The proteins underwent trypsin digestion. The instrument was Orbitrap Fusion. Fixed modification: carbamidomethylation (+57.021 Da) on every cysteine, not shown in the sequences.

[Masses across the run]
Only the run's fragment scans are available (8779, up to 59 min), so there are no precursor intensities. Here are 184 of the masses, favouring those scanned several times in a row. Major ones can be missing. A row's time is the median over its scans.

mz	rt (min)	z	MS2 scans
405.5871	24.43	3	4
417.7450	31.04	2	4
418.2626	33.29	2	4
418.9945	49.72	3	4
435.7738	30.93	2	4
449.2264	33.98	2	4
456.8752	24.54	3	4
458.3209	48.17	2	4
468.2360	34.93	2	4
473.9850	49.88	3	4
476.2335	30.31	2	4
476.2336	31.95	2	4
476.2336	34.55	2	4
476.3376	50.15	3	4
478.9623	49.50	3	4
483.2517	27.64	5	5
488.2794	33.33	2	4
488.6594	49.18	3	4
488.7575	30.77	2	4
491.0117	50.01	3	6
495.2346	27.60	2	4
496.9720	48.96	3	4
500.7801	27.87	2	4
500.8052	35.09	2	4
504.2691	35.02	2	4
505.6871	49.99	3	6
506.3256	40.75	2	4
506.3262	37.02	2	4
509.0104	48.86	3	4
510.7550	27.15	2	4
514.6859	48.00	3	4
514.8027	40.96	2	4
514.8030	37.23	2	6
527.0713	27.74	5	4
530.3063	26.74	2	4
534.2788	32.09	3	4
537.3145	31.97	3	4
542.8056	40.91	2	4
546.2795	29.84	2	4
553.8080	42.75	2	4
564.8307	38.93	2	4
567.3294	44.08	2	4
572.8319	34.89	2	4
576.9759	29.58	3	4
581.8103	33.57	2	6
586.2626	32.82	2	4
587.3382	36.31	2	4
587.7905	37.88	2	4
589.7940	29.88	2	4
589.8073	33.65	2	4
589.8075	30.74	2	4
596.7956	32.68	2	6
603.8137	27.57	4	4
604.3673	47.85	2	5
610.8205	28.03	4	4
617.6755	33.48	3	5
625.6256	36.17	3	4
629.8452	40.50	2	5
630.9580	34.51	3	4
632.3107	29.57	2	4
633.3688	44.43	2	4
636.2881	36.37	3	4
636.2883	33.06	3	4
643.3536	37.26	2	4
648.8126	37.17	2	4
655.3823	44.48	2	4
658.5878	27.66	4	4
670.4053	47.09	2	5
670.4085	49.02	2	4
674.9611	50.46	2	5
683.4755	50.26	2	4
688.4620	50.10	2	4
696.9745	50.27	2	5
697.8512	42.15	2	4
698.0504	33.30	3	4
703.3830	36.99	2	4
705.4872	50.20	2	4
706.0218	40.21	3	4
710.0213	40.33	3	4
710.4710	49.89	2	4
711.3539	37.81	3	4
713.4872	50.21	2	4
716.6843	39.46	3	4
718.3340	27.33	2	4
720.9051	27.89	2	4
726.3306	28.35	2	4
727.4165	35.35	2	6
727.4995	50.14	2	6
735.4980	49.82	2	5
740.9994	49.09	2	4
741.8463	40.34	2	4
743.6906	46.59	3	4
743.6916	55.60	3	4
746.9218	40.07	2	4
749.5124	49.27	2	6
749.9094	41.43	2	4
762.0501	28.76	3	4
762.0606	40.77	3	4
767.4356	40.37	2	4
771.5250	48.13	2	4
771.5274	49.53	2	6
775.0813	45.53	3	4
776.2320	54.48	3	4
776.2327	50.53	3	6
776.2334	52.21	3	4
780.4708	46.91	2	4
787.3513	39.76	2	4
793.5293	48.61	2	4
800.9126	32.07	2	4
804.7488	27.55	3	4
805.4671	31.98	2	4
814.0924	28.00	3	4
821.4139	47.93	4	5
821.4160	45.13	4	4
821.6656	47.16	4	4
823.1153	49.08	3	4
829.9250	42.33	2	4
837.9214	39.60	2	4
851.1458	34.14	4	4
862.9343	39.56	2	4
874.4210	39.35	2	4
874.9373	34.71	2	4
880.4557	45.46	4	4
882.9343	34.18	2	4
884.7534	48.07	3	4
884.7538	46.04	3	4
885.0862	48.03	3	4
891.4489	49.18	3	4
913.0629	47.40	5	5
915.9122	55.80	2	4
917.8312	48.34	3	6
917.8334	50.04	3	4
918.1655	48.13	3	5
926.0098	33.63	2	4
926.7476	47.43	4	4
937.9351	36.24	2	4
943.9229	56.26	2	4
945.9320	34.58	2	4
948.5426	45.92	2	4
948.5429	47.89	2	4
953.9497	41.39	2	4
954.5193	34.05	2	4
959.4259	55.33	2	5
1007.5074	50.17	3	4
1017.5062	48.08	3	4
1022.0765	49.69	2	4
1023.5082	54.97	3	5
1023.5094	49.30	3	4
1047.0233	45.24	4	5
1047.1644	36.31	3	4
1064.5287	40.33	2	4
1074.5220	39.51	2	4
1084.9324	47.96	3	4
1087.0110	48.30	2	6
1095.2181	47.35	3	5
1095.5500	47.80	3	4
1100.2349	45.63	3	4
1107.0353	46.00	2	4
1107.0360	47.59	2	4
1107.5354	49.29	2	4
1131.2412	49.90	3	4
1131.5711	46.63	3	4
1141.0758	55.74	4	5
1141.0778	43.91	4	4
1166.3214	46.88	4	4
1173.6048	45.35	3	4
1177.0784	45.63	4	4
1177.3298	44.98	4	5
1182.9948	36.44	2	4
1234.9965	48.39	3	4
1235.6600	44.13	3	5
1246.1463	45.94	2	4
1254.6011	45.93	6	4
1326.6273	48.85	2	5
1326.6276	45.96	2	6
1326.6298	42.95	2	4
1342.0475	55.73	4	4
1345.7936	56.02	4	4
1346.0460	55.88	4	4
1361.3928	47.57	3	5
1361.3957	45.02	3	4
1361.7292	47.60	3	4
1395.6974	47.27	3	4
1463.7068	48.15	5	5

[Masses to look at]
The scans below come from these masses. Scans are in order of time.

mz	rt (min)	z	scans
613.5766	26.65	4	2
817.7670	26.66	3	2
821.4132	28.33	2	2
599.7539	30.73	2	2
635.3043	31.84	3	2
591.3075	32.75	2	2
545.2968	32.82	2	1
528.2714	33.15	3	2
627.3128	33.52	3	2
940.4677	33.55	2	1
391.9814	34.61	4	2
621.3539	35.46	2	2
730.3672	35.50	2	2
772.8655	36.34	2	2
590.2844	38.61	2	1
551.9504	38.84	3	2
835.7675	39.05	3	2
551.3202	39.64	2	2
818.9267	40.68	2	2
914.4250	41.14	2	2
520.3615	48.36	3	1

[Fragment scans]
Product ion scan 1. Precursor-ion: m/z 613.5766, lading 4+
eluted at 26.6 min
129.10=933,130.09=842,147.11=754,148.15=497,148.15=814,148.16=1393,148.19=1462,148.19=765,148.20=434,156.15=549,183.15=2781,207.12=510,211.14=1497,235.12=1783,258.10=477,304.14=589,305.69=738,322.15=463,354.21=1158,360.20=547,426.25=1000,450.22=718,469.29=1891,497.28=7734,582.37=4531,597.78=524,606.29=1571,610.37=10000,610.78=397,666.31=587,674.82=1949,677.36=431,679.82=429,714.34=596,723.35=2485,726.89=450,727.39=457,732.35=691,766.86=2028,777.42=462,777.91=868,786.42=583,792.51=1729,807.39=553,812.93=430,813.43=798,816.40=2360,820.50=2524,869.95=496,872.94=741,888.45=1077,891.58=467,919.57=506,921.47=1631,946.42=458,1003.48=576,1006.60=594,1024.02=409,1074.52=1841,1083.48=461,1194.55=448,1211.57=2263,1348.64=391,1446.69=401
Possible identities:
1. RPTAAIPIVSPHHADRPANSSEK: 0.99
Fragment annotation:
- 147.11: y1
- 450.22: y4
- 732.35: y7
- 888.45: y8
- 1003.48: y9
- 1074.52: y10
- 1211.57: y11
- 606.29: y11^2
- 1348.64: y12
- 674.82: y12^2
- 723.35: y13^2
- 766.86: y14^2
- 816.40: y15^2
- 872.94: y16^2
- 921.47: y17^2
- 426.25: b4
- 497.28: b5
- 610.37: b6
- 305.69: b6^2
- 354.21: b7^2
- 820.50: b8
- 919.57: b9
- 1006.60: b10
- 129.10: y1-H2O
- 130.09: y1-NH3
- 714.34: y7-H2O
- 1194.55: y11-NH3
- 597.78: y11-NH3^2
- 666.31: y12-NH3^2
- 807.39: y15-H2O^2
- 469.29: a5
- 582.37: a6
- 792.51: a8
- 891.58: a9
- 183.15: int IP-CO
- 207.12: int PH-CO
- 211.14: int IP
- 235.12: int PH
- 304.14: int SPH-H2O
- 322.15: int SPH

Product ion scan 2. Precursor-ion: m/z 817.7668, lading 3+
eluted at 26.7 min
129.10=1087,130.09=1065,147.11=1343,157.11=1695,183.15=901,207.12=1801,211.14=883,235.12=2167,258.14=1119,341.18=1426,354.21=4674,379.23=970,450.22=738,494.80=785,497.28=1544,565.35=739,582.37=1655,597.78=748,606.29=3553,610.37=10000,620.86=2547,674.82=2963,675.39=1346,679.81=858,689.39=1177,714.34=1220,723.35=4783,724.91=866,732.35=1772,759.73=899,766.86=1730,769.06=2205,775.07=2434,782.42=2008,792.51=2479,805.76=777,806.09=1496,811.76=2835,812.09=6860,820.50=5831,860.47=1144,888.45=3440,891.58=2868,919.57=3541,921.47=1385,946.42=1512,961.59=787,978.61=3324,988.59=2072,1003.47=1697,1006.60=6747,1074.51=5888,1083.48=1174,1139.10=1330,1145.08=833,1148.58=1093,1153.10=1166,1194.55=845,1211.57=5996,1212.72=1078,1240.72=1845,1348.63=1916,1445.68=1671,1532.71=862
The same neutral mass as scan 1, at another charge and at about the same time. The peaks in common include scan 1's y9, y10, y11, y11^2, y12, y12^2, y13^2 and y14^2.
Possible identities:
1. RPTAAIPIVSPHHADRPANSSEK: 0.99
Fragment annotation:
- 147.11: y1
- 450.22: y4
- 732.35: y7
- 888.45: y8
- 1003.47: y9
- 1074.51: y10
- 1211.57: y11
- 606.29: y11^2
- 1348.63: y12
- 674.82: y12^2
- 1445.68: y13
- 723.35: y13^2
- 1532.71: y14
- 766.86: y14^2
- 497.28: b5
- 610.37: b6
- 354.21: b7^2
- 820.50: b8
- 919.57: b9
- 1006.60: b10
- 1240.72: b12
- 620.86: b12^2
- 689.39: b13^2
- 724.91: b14^2
- 782.42: b15^2
- 860.47: b16^2
- 1153.10: b22^2
- 129.10: y1-H2O
- 130.09: y1-NH3
- 258.14: y2-H2O
- 714.34: y7-H2O
- 1194.55: y11-NH3
- 597.78: y11-NH3^2
- 1139.10: y22-H2O^2
- 988.59: b10-H2O
- 494.80: b10-H2O^2
- 582.37: a6
- 792.51: a8
- 891.58: a9
- 978.61: a10
- 1212.72: a12
- 811.76: parent-H2O^3
- 812.09: parent-NH3^3
- 183.15: int IP-CO
- 207.12: int PH-CO
- 211.14: int IP
- 235.12: int PH
- 341.18: int PTAA

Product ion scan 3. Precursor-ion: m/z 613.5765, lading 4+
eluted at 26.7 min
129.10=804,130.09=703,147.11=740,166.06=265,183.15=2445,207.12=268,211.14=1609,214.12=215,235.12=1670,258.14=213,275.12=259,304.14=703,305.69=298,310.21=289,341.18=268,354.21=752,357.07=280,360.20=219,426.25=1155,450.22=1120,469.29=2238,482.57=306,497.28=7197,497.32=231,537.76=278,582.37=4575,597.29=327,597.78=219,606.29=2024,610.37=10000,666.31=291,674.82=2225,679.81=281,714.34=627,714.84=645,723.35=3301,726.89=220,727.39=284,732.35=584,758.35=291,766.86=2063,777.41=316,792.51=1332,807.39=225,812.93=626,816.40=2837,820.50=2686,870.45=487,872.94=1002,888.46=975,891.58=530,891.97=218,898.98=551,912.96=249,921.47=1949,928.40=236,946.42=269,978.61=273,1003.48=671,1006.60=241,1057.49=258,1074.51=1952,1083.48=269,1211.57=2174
The same precursor as scan 1 and at about the same time. Recurring here: scan 1's y11, y11^2, y12^2, y13^2, y14^2, y15^2, y16^2 and y17^2.
Possible identities:
1. RPTAAIPIVSPHHADRPANSSEK: 0.99
Fragment annotation:
- 147.11: y1
- 450.22: y4
- 732.35: y7
- 888.46: y8
- 1003.48: y9
- 1074.51: y10
- 537.76: y10^2
- 1211.57: y11
- 606.29: y11^2
- 674.82: y12^2
- 723.35: y13^2
- 482.57: y13^3
- 766.86: y14^2
- 816.40: y15^2
- 872.94: y16^2
- 921.47: y17^2
- 426.25: b4
- 497.28: b5
- 610.37: b6
- 305.69: b6^2
- 354.21: b7^2
- 820.50: b8
- 1006.60: b10
- 129.10: y1-H2O
- 130.09: y1-NH3
- 258.14: y2-H2O
- 714.34: y7-H2O
- 1057.49: y10-NH3
- 597.29: y11-H2O^2
- 597.78: y11-NH3^2
- 714.84: y13-NH3^2
- 758.35: y14-NH3^2
- 807.39: y15-H2O^2
- 469.29: a5
- 582.37: a6
- 792.51: a8
- 978.61: a10
- 183.15: int IP-CO
- 207.12: int PH-CO
- 211.14: int IP
- 235.12: int PH
- 275.12: int HH
- 310.21: int PIV
- 341.18: int PTAA

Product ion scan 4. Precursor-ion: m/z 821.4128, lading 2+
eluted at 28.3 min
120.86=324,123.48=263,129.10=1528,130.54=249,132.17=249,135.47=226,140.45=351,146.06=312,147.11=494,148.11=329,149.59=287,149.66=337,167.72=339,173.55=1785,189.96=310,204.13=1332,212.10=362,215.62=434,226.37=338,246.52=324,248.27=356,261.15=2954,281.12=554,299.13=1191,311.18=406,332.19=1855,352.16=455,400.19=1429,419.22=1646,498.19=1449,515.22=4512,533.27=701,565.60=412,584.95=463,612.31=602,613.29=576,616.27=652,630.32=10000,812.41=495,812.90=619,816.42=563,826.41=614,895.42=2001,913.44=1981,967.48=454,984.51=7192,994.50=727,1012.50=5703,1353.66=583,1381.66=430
Possible identities:
1. RQDDAPLNVPNSAGGK isolated at M+3: 0.80
2. RQDDAPLN[+0.9840]VPNSAGGK isolated at M+2: 0.10
Either deamidation, or the instrument picked a heavier isotope.
Fragment annotation (first sequence):
- 147.11: y1
- 204.13: y2
- 261.15: y3
- 332.19: y4
- 419.22: y5
- 533.27: y6
- 630.32: y7
- 400.19: b3
- 515.22: b4
- 129.10: y1-H2O
- 612.31: y7-H2O
- 613.29: y7-NH3
- 826.41: y9-NH3
- 498.19: b4-NH3
- 212.10: int PN
- 281.12: int PNS-H2O
- 299.13: int PNS

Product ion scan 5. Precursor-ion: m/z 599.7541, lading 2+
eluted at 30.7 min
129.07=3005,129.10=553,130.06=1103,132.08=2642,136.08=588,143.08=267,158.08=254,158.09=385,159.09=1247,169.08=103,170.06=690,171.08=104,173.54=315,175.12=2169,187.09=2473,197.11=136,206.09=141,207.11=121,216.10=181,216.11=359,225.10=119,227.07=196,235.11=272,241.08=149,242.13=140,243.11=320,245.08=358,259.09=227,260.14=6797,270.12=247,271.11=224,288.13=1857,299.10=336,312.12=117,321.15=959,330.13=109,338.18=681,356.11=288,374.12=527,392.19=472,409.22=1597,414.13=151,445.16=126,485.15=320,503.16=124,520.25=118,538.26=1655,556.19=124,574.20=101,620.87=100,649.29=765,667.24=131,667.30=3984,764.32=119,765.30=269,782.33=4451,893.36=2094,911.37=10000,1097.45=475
Possible identities:
1. TWEDEEAYR: 0.99
Fragment annotation:
- 175.12: y1
- 338.18: y2
- 409.22: y3
- 538.26: y4
- 667.30: y5
- 782.33: y6
- 911.37: y7
- 1097.45: y8
- 288.13: b2
- 158.09: y1-NH3
- 321.15: y2-NH3
- 392.19: y3-NH3
- 520.25: y4-H2O
- 649.29: y5-H2O
- 764.32: y6-H2O
- 765.30: y6-NH3
- 893.36: y7-H2O
- 270.12: b2-H2O
- 260.14: a2
- 207.11: int AY-CO
- 227.07: int ED-H2O
- 235.11: int AY
- 241.08: int EE-H2O
- 245.08: int ED
- 259.09: int EE
- 312.12: int EEA-H2O
- 330.13: int EEA
- 356.11: int EDE-H2O
- 374.12: int EDE
- 445.16: int DEEA
- 503.16: int EDEE
- 136.08: immonium Y
- 159.09: immonium W

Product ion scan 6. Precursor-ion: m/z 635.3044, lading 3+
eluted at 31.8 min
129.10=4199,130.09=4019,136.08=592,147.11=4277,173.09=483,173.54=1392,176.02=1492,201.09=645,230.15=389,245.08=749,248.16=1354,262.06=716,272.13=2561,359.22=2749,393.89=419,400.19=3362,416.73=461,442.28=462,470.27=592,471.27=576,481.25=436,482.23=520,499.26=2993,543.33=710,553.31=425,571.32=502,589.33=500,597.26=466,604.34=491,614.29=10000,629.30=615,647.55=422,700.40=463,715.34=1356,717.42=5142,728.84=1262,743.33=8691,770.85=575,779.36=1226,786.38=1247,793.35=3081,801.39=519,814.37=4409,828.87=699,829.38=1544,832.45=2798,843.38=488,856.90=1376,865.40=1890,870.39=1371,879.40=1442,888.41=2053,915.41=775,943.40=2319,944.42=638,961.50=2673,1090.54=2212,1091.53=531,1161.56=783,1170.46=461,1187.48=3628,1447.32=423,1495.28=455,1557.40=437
Possible identities: no confident match

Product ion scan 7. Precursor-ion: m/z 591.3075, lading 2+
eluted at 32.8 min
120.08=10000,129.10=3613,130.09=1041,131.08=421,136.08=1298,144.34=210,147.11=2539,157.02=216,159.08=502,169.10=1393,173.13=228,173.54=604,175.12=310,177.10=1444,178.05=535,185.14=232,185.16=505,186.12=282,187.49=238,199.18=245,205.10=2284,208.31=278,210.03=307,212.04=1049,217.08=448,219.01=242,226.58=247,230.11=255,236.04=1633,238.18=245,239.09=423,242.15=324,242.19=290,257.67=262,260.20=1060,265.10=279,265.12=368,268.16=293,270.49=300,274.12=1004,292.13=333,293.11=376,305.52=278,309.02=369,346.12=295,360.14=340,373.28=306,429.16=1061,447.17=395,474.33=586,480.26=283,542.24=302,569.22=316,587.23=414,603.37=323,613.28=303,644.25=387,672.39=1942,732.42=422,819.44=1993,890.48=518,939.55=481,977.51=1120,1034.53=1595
Possible identities:
1. FGSASEETILK: 0.99
Fragment annotation:
- 147.11: y1
- 260.20: y2
- 373.28: y3
- 474.33: y4
- 603.37: y5
- 732.42: y6
- 819.44: y7
- 890.48: y8
- 977.51: y9
- 1034.53: y10
- 205.10: b2
- 292.13: b3
- 129.10: y1-H2O
- 130.09: y1-NH3
- 242.19: y2-H2O
- 480.26: y9-H2O^2
- 274.12: b3-H2O
- 177.10: a2
- 131.08: int SA-CO
- 159.08: int SA
- 217.08: int SE
- 346.12: int SEE
- 360.14: int EET
- 447.17: int SEET
- 120.08: immonium F

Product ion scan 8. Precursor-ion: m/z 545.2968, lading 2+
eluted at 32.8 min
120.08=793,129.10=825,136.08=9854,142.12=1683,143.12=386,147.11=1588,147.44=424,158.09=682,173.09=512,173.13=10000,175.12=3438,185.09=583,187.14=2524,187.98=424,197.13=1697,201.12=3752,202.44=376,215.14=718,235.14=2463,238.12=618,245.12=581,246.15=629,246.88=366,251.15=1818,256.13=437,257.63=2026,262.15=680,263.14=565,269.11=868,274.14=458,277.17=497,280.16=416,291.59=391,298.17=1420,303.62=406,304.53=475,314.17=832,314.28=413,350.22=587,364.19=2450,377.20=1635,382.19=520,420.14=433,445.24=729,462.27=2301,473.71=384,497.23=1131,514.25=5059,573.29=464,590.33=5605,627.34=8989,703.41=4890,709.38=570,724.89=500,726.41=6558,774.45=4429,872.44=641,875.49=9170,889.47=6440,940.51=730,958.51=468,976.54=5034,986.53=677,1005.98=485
Possible identities:
1. SLYVLHMAR: 0.99
Fragment annotation:
- 175.12: y1
- 246.15: y2
- 377.20: y3
- 514.25: y4
- 257.63: y4^2
- 627.34: y5
- 314.17: y5^2
- 726.41: y6
- 889.47: y7
- 445.24: y7^2
- 201.12: b2
- 364.19: b3
- 158.09: y1-NH3
- 497.23: y4-NH3
- 709.38: y6-NH3
- 872.44: y7-NH3
- 173.13: a2
- 235.14: int YV-CO
- 251.15: int LH
- 263.14: int YV
- 269.11: int HM
- 350.22: int VLH
- 382.19: int LHM
- 136.08: immonium Y

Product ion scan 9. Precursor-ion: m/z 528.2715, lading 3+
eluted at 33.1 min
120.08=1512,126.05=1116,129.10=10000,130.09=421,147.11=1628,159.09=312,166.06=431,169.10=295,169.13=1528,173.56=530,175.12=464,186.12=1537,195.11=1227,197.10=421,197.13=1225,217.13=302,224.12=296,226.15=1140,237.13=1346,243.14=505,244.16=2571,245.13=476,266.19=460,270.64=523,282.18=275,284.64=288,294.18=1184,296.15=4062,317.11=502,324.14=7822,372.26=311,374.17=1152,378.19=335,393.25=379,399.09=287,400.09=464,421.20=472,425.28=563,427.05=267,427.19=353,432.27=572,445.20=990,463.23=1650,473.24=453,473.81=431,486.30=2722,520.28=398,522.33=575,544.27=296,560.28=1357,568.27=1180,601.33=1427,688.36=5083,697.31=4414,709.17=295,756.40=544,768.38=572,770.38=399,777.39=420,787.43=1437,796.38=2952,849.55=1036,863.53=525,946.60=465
Possible identities:
1. HWPFEVVSDGGKPK: 0.99
Fragment annotation:
- 147.11: y1
- 244.16: y2
- 372.26: y3
- 486.30: y5
- 601.33: y6
- 688.36: y7
- 787.43: y8
- 324.14: b2
- 421.20: b3
- 568.27: b4
- 284.64: b4^2
- 697.31: b5
- 796.38: b6
- 129.10: y1-H2O
- 130.09: y1-NH3
- 226.15: y2-H2O
- 296.15: a2
- 768.38: a6
- 186.12: int GK
- 217.13: int PF-CO
- 243.14: int GGK
- 245.13: int PF
- 317.11: int SDGG
- 374.17: int PFE
- 473.24: int PFEV
- 120.08: immonium F
- 159.09: immonium W

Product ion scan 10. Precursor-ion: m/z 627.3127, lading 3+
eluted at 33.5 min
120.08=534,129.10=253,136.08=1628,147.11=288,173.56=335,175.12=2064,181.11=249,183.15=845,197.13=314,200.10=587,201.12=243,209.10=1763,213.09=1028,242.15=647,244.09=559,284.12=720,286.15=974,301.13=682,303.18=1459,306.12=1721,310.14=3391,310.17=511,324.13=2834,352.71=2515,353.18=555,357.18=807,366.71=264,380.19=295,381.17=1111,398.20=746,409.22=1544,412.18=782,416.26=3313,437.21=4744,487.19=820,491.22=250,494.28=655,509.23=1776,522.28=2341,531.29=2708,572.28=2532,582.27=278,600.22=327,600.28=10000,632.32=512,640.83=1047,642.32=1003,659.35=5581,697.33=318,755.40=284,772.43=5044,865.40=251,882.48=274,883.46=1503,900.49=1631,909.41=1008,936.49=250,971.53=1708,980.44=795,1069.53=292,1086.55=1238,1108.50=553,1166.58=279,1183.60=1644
Possible identities:
1. HADIYPPDAQLQDIQR: 0.99
Fragment annotation:
- 175.12: y1
- 303.18: y2
- 416.26: y3
- 531.29: y4
- 659.35: y5
- 772.43: y6
- 900.49: y7
- 971.53: y8
- 1086.55: y9
- 1183.60: y10
- 640.83: y11^2
- 209.10: b2
- 324.13: b3
- 437.21: b4
- 600.28: b5
- 697.33: b6
- 909.41: b8
- 980.44: b9
- 1108.50: b10
- 286.15: y2-NH3
- 642.32: y5-NH3
- 755.40: y6-NH3
- 882.48: y7-H2O
- 883.46: y7-NH3
- 1069.53: y9-NH3
- 1166.58: y10-NH3
- 632.32: y11-NH3^2
- 306.12: b3-H2O
- 582.27: b5-H2O
- 181.11: a2
- 409.22: a4
- 572.28: a5
- 200.10: int AQ
- 213.09: int PD
- 242.15: int QL
- 244.09: int QD
- 284.12: int PDA
- 310.14: int PPD
- 357.18: int LQD
- 381.17: int PPDA
- 412.18: int PDAQ
- 509.23: int PPDAQ
- 136.08: immonium Y

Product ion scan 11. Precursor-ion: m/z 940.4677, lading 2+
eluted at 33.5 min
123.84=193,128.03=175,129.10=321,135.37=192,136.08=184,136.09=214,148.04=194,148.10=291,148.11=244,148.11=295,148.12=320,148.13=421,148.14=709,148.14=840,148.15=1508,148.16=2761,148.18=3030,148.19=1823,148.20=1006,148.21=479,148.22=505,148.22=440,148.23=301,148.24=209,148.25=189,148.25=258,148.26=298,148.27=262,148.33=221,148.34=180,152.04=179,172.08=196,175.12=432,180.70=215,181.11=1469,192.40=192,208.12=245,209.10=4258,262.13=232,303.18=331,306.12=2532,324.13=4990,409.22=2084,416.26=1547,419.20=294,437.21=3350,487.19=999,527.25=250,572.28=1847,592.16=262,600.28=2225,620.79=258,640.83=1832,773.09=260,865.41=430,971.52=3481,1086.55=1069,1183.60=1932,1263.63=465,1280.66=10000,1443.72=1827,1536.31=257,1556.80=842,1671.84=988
The same neutral mass as scan 10, at another charge and at about the same time. The peaks in common include scan 10's b5, y1, y2, y3, y8, y9, y10 and y11^2.
Possible identities:
1. HADIYPPDAQLQDIQR: 0.99
Fragment annotation:
- 175.12: y1
- 303.18: y2
- 416.26: y3
- 971.52: y8
- 1086.55: y9
- 1183.60: y10
- 1280.66: y11
- 640.83: y11^2
- 1443.72: y12
- 1556.80: y13
- 1671.84: y14
- 209.10: b2
- 324.13: b3
- 437.21: b4
- 600.28: b5
- 1263.63: y11-NH3
- 306.12: b3-H2O
- 419.20: b4-H2O
- 181.11: a2
- 409.22: a4
- 572.28: a5
- 136.08: immonium Y

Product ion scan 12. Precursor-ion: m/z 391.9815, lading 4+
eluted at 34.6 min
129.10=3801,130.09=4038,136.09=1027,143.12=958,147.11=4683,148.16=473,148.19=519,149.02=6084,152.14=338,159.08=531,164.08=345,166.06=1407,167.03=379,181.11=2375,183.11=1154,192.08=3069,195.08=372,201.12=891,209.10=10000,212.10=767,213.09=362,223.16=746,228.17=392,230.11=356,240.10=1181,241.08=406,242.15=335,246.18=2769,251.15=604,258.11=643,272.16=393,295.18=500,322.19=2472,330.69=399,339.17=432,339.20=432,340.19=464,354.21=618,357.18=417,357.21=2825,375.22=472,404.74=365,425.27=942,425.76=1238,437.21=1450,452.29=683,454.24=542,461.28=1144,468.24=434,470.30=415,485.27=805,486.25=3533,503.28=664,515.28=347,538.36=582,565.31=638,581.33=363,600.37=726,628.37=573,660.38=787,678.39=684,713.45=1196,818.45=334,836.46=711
Possible identities:
1. AHIDKLTGILQEVK: 0.99
Fragment annotation:
- 147.11: y1
- 246.18: y2
- 375.22: y3
- 503.28: y4
- 209.10: b2
- 322.19: b3
- 437.21: b4
- 565.31: b5
- 678.39: b6
- 836.46: b8
- 129.10: y1-H2O
- 130.09: y1-NH3
- 228.17: y2-H2O
- 357.21: y3-H2O
- 485.27: y4-H2O
- 486.25: y4-NH3
- 330.69: b6-H2O^2
- 818.45: b8-H2O
- 181.11: a2
- 159.08: int TG
- 223.16: int HI-CO
- 230.11: int QE-CO
- 240.10: int QE-H2O
- 242.15: int LQ
- 251.15: int HI
- 258.11: int QE
- 272.16: int LTG
- 339.17: int QEV-H2O
- 357.18: int QEV
- 470.30: int IDKL

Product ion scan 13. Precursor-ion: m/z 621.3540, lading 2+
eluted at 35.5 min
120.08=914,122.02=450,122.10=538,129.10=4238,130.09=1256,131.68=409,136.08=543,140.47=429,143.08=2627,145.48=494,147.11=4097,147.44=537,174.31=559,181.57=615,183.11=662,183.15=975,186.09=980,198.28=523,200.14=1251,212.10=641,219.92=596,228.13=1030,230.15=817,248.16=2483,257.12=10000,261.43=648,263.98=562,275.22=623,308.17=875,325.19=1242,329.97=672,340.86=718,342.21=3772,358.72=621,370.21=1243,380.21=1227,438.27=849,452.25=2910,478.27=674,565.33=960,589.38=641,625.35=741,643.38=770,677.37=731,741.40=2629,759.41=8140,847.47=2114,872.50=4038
Possible identities:
1. AANILHGLGFTK: 0.99
Fragment annotation:
- 147.11: y1
- 248.16: y2
- 452.25: y4
- 565.33: y5
- 759.41: y7
- 380.21: y7^2
- 872.50: y8
- 143.08: b2
- 257.12: b3
- 370.21: b4
- 677.37: b7
- 847.47: b9
- 129.10: y1-H2O
- 130.09: y1-NH3
- 230.15: y2-H2O
- 741.40: y7-H2O
- 342.21: a4
- 186.09: int AN
- 200.14: int NI-CO
- 228.13: int NI
- 308.17: int LHG
- 478.27: int NILH
- 120.08: immonium F

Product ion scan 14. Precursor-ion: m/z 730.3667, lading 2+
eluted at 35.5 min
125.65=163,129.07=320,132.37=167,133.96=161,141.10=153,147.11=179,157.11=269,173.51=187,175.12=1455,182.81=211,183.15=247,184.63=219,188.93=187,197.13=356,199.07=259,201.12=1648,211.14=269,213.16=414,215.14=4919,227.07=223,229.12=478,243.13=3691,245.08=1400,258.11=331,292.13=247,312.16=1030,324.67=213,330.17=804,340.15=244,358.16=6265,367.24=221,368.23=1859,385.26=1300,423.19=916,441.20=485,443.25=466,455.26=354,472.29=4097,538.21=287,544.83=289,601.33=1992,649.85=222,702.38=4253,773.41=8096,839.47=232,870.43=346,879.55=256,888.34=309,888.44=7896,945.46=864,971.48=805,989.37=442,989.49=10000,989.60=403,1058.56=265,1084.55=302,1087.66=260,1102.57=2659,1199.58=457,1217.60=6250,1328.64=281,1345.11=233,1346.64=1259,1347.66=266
Possible identities:
1. IEDLTDATESPLR: 0.99
Fragment annotation:
- 175.12: y1
- 385.26: y3
- 472.29: y4
- 601.33: y5
- 702.38: y6
- 773.41: y7
- 888.44: y8
- 989.49: y9
- 1102.57: y10
- 1217.60: y11
- 1346.64: y12
- 243.13: b2
- 358.16: b3
- 157.11: y1-H2O
- 368.23: y3-NH3
- 455.26: y4-NH3
- 870.43: y8-H2O
- 971.48: y9-H2O
- 1084.55: y10-H2O
- 1199.58: y11-H2O
- 1328.64: y12-H2O
- 340.15: b3-H2O
- 215.14: a2
- 330.17: a3
- 183.15: int PL-CO
- 201.12: int DL-CO
- 211.14: int PL
- 227.07: int ED-H2O
- 229.12: int DL
- 245.08: int ED

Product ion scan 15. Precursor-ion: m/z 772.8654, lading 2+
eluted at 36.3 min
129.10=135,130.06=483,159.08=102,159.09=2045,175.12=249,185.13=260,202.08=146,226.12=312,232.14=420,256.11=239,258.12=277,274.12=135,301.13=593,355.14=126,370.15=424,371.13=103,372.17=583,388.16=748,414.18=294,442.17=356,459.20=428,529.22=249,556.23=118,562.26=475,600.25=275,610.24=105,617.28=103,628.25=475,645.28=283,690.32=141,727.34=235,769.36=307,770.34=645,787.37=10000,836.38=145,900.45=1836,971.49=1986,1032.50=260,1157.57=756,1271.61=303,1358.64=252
Possible identities:
1. WSNWAIPQSNEGR: 0.99
Fragment annotation:
- 175.12: y1
- 232.14: y2
- 562.26: y5
- 690.32: y6
- 787.37: y7
- 900.45: y8
- 971.49: y9
- 1157.57: y10
- 1271.61: y11
- 1358.64: y12
- 274.12: b2
- 388.16: b3
- 645.28: b5
- 769.36: y7-H2O
- 770.34: y7-NH3
- 256.11: b2-H2O
- 370.15: b3-H2O
- 371.13: b3-NH3
- 556.23: b4-H2O
- 628.25: b5-NH3
- 617.28: a5
- 185.13: int AI
- 202.08: int SN
- 226.12: int PQ
- 258.12: int WA
- 301.13: int NW
- 372.17: int NWA
- 459.20: int SNWA
- 159.09: immonium W

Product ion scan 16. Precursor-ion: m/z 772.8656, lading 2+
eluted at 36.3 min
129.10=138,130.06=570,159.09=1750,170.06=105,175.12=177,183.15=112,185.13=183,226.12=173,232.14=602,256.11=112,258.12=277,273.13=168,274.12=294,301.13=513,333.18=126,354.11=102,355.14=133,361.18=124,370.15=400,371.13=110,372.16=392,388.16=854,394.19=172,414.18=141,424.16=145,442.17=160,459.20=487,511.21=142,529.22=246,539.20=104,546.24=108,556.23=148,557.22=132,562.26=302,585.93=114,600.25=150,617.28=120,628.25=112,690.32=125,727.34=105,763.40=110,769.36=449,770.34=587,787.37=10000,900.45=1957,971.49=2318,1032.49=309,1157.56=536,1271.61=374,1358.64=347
Same precursor as scan 15 and at about the same time. Recurring here: that scan's y5, y6, y7, y8, y9, y10, y11 and y12.
Possible identities:
1. WSNWAIPQSNEGR: 0.99
Fragment annotation:
- 175.12: y1
- 232.14: y2
- 361.18: y3
- 562.26: y5
- 690.32: y6
- 787.37: y7
- 394.19: y7^2
- 900.45: y8
- 971.49: y9
- 1157.56: y10
- 1271.61: y11
- 1358.64: y12
- 274.12: b2
- 388.16: b3
- 769.36: y7-H2O
- 770.34: y7-NH3
- 256.11: b2-H2O
- 370.15: b3-H2O
- 371.13: b3-NH3
- 556.23: b4-H2O
- 557.22: b4-NH3
- 628.25: b5-NH3
- 185.13: int AI
- 226.12: int PQ
- 258.12: int WA
- 273.13: int NW-CO
- 301.13: int NW
- 372.16: int NWA
- 459.20: int SNWA
- 159.09: immonium W

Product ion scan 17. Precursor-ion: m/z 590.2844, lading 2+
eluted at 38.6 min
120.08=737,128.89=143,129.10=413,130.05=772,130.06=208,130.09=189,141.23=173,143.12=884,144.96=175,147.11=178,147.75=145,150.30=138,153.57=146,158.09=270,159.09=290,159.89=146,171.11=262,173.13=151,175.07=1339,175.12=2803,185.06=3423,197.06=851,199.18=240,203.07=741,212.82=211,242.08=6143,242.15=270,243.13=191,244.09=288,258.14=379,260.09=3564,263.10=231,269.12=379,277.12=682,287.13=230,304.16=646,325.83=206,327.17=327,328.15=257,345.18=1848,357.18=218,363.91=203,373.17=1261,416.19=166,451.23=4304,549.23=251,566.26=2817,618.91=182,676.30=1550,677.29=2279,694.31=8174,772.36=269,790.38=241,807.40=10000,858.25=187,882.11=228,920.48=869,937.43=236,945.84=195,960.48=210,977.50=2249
Possible identities:
1. DSGLIQDFER: 0.99
Fragment annotation:
- 175.12: y1
- 304.16: y2
- 451.23: y3
- 566.26: y4
- 694.31: y5
- 807.40: y6
- 920.48: y7
- 977.50: y8
- 203.07: b2
- 260.09: b3
- 373.17: b4
- 158.09: y1-NH3
- 287.13: y2-NH3
- 549.23: y4-NH3
- 676.30: y5-H2O
- 677.29: y5-NH3
- 960.48: y8-NH3
- 185.06: b2-H2O
- 242.08: b3-H2O
- 175.07: a2
- 345.18: a4
- 143.12: int GL-CO
- 171.11: int GL
- 242.15: int IQ
- 244.09: int QD
- 258.14: int SGL
- 263.10: int DF
- 277.12: int FE
- 357.18: int IQD
- 120.08: immonium F

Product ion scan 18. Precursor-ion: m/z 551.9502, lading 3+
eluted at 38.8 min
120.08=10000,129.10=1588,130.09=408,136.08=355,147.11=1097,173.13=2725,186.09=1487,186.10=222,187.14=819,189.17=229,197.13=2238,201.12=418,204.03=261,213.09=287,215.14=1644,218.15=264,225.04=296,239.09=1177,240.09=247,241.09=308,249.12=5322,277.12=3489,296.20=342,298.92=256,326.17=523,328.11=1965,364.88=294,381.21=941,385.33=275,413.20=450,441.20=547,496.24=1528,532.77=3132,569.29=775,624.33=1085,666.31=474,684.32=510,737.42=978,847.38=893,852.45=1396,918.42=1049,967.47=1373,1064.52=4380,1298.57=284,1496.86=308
Possible identities:
1. FEITVPDDLKDYAK: 0.99
Fragment annotation:
- 147.11: y1
- 218.15: y2
- 381.21: y3
- 496.24: y4
- 624.33: y5
- 737.42: y6
- 852.45: y7
- 967.47: y8
- 1064.52: y9
- 532.77: y9^2
- 277.12: b2
- 129.10: y1-H2O
- 130.09: y1-NH3
- 201.12: y2-NH3
- 249.12: a2
- 187.14: int IT-CO
- 197.13: int VP
- 213.09: int PD
- 215.14: int IT
- 328.11: int PDD
- 413.20: int TVPD
- 441.20: int PDDL
- 569.29: int PDDLK
- 684.32: int PDDLKD
- 120.08: immonium F
- 136.08: immonium Y

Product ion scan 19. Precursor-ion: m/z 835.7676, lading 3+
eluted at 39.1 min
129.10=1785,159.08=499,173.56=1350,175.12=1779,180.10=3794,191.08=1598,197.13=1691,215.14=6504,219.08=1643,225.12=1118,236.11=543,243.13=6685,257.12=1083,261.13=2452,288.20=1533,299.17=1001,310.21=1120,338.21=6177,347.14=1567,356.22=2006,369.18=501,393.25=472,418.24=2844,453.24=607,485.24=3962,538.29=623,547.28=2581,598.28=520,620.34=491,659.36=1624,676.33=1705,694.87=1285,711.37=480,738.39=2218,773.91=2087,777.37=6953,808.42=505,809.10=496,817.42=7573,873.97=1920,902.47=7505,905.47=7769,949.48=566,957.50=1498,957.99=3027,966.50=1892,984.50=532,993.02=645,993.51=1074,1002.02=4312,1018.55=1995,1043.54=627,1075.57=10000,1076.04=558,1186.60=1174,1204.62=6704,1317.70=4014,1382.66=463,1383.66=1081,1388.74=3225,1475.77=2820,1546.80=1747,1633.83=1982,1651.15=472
Possible identities:
1. ELLM[+15.9949]AQGLSASALEGLKTEEGSVR: 0.99
Fragment annotation:
- 175.12: y1
- 418.24: y4
- 547.28: y5
- 676.33: y6
- 777.37: y7
- 905.47: y8
- 453.24: y8^2
- 1018.55: y9
- 1075.57: y10
- 538.29: y10^2
- 1204.62: y11
- 1317.70: y12
- 659.36: y12^2
- 1388.74: y13
- 694.87: y13^2
- 1475.77: y14
- 738.39: y14^2
- 1546.80: y15
- 773.91: y15^2
- 1633.83: y16
- 817.42: y16^2
- 873.97: y17^2
- 902.47: y18^2
- 966.50: y19^2
- 1002.02: y20^2
- 243.13: b2
- 356.22: b3
- 1186.60: y11-H2O
- 808.42: y16-H2O^2
- 957.50: y19-H2O^2
- 957.99: y19-NH3^2
- 993.02: y20-H2O^2
- 993.51: y20-NH3^2
- 225.12: b2-H2O
- 338.21: b3-H2O
- 485.24: b4-H2O
- 215.14: a2
- 159.08: int SA
- 191.08: int M[+15.9949]A-CO
- 219.08: int M[+15.9949]A
- 257.12: int AQG
- 261.13: int LM[+15.9949]
- 299.17: int QGL
- 347.14: int M[+15.9949]AQ

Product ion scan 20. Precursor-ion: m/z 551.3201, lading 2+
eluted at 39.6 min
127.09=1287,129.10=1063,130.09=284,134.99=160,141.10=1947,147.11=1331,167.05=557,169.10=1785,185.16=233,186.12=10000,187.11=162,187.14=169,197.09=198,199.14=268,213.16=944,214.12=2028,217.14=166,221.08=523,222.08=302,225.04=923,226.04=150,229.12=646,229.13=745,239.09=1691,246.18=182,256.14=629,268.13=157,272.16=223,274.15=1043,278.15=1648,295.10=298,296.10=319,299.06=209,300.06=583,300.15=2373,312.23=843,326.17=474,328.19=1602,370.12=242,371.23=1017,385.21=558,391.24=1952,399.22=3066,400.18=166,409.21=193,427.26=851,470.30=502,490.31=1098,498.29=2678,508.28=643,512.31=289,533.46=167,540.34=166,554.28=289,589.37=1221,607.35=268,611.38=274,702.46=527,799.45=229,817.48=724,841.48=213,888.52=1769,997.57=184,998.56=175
Possible identities:
1. NVADIVVIMK: 0.99
Fragment annotation:
- 147.11: y1
- 278.15: y2
- 391.24: y3
- 490.31: y4
- 589.37: y5
- 702.46: y6
- 817.48: y7
- 888.52: y8
- 214.12: b2
- 400.18: b4
- 129.10: y1-H2O
- 130.09: y1-NH3
- 197.09: b2-NH3
- 268.13: b3-NH3
- 186.12: a2
- 185.16: int IV-CO
- 199.14: int VV
- 213.16: int IV
- 229.12: int DI
- 300.15: int ADI
- 312.23: int IVV
- 328.19: int DIV
- 399.22: int VADI
- 427.26: int DIVV

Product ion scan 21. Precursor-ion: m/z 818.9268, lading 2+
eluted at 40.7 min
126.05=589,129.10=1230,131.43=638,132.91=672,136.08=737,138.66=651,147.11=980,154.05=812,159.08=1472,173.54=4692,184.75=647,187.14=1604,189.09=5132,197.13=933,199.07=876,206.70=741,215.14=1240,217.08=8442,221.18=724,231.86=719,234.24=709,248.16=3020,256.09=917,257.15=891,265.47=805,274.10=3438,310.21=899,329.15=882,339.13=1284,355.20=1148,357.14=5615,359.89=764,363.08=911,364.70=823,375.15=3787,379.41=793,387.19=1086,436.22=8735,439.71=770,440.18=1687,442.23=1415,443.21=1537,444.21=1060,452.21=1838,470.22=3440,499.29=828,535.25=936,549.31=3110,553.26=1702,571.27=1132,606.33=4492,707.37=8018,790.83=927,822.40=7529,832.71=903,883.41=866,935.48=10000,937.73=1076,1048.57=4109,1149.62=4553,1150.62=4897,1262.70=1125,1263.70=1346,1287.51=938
Possible identities:
1. SEGTLTIIDTGIGMTK: 0.99
Fragment annotation:
- 147.11: y1
- 248.16: y2
- 436.22: y4
- 549.31: y5
- 606.33: y6
- 707.37: y7
- 822.40: y8
- 935.48: y9
- 1048.57: y10
- 1149.62: y11
- 1262.70: y12
- 217.08: b2
- 274.10: b3
- 375.15: b4
- 129.10: y1-H2O
- 199.07: b2-H2O
- 256.09: b3-H2O
- 357.14: b4-H2O
- 470.22: b5-H2O
- 571.27: b6-H2O
- 189.09: a2
- 159.08: int GT
- 187.14: int TL-CO
- 197.13: int TL-H2O
- 215.14: int TL
- 387.19: int IDTG
- 1150.62: y11 M+1
- 1263.70: y12 M+1

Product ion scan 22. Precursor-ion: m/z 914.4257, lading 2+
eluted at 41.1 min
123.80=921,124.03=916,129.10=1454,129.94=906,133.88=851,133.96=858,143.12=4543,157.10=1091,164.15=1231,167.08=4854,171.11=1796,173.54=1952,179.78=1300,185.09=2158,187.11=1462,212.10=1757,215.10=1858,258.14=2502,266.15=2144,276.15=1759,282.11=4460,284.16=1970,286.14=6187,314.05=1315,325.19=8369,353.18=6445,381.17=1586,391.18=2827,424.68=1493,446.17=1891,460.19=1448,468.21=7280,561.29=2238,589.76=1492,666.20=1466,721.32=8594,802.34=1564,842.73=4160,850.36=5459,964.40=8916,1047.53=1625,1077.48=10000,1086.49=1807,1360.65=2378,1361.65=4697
Possible identities: no reliable match

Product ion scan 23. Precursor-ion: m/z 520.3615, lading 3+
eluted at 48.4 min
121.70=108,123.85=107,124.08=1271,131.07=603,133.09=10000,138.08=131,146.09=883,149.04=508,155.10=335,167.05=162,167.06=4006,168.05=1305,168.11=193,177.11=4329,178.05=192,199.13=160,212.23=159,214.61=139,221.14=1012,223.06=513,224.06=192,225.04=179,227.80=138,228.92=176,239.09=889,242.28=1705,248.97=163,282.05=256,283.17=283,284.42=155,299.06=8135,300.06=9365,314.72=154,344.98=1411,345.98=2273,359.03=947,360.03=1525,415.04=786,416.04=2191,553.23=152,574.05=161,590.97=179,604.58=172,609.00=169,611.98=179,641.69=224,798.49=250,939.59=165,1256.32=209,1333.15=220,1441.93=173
Possible identities: no reliable match

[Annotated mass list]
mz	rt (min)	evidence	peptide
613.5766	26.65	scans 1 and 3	RPTAAIPIVSPHHADRPANSSEK
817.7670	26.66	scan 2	RPTAAIPIVSPHHADRPANSSEK
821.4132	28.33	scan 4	RQDDAPLNVPNSAGGK isolated at M+3 (uncertain)
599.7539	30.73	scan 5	TWEDEEAYR
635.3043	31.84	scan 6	not assigned
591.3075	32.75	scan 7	FGSASEETILK
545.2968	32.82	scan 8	SLYVLHMAR
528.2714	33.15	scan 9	HWPFEVVSDGGKPK
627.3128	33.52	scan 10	HADIYPPDAQLQDIQR
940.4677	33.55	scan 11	HADIYPPDAQLQDIQR
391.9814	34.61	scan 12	AHIDKLTGILQEVK
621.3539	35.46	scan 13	AANILHGLGFTK
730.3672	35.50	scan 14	IEDLTDATESPLR
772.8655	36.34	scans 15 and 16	WSNWAIPQSNEGR
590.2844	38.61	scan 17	DSGLIQDFER
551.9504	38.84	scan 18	FEITVPDDLKDYAK
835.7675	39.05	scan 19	ELLM[+15.9949]AQGLSASALEGLKTEEGSVR
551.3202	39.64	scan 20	NVADIVVIMK
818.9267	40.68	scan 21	SEGTLTIIDTGIGMTK
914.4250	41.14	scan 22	not assigned
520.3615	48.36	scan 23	not assigned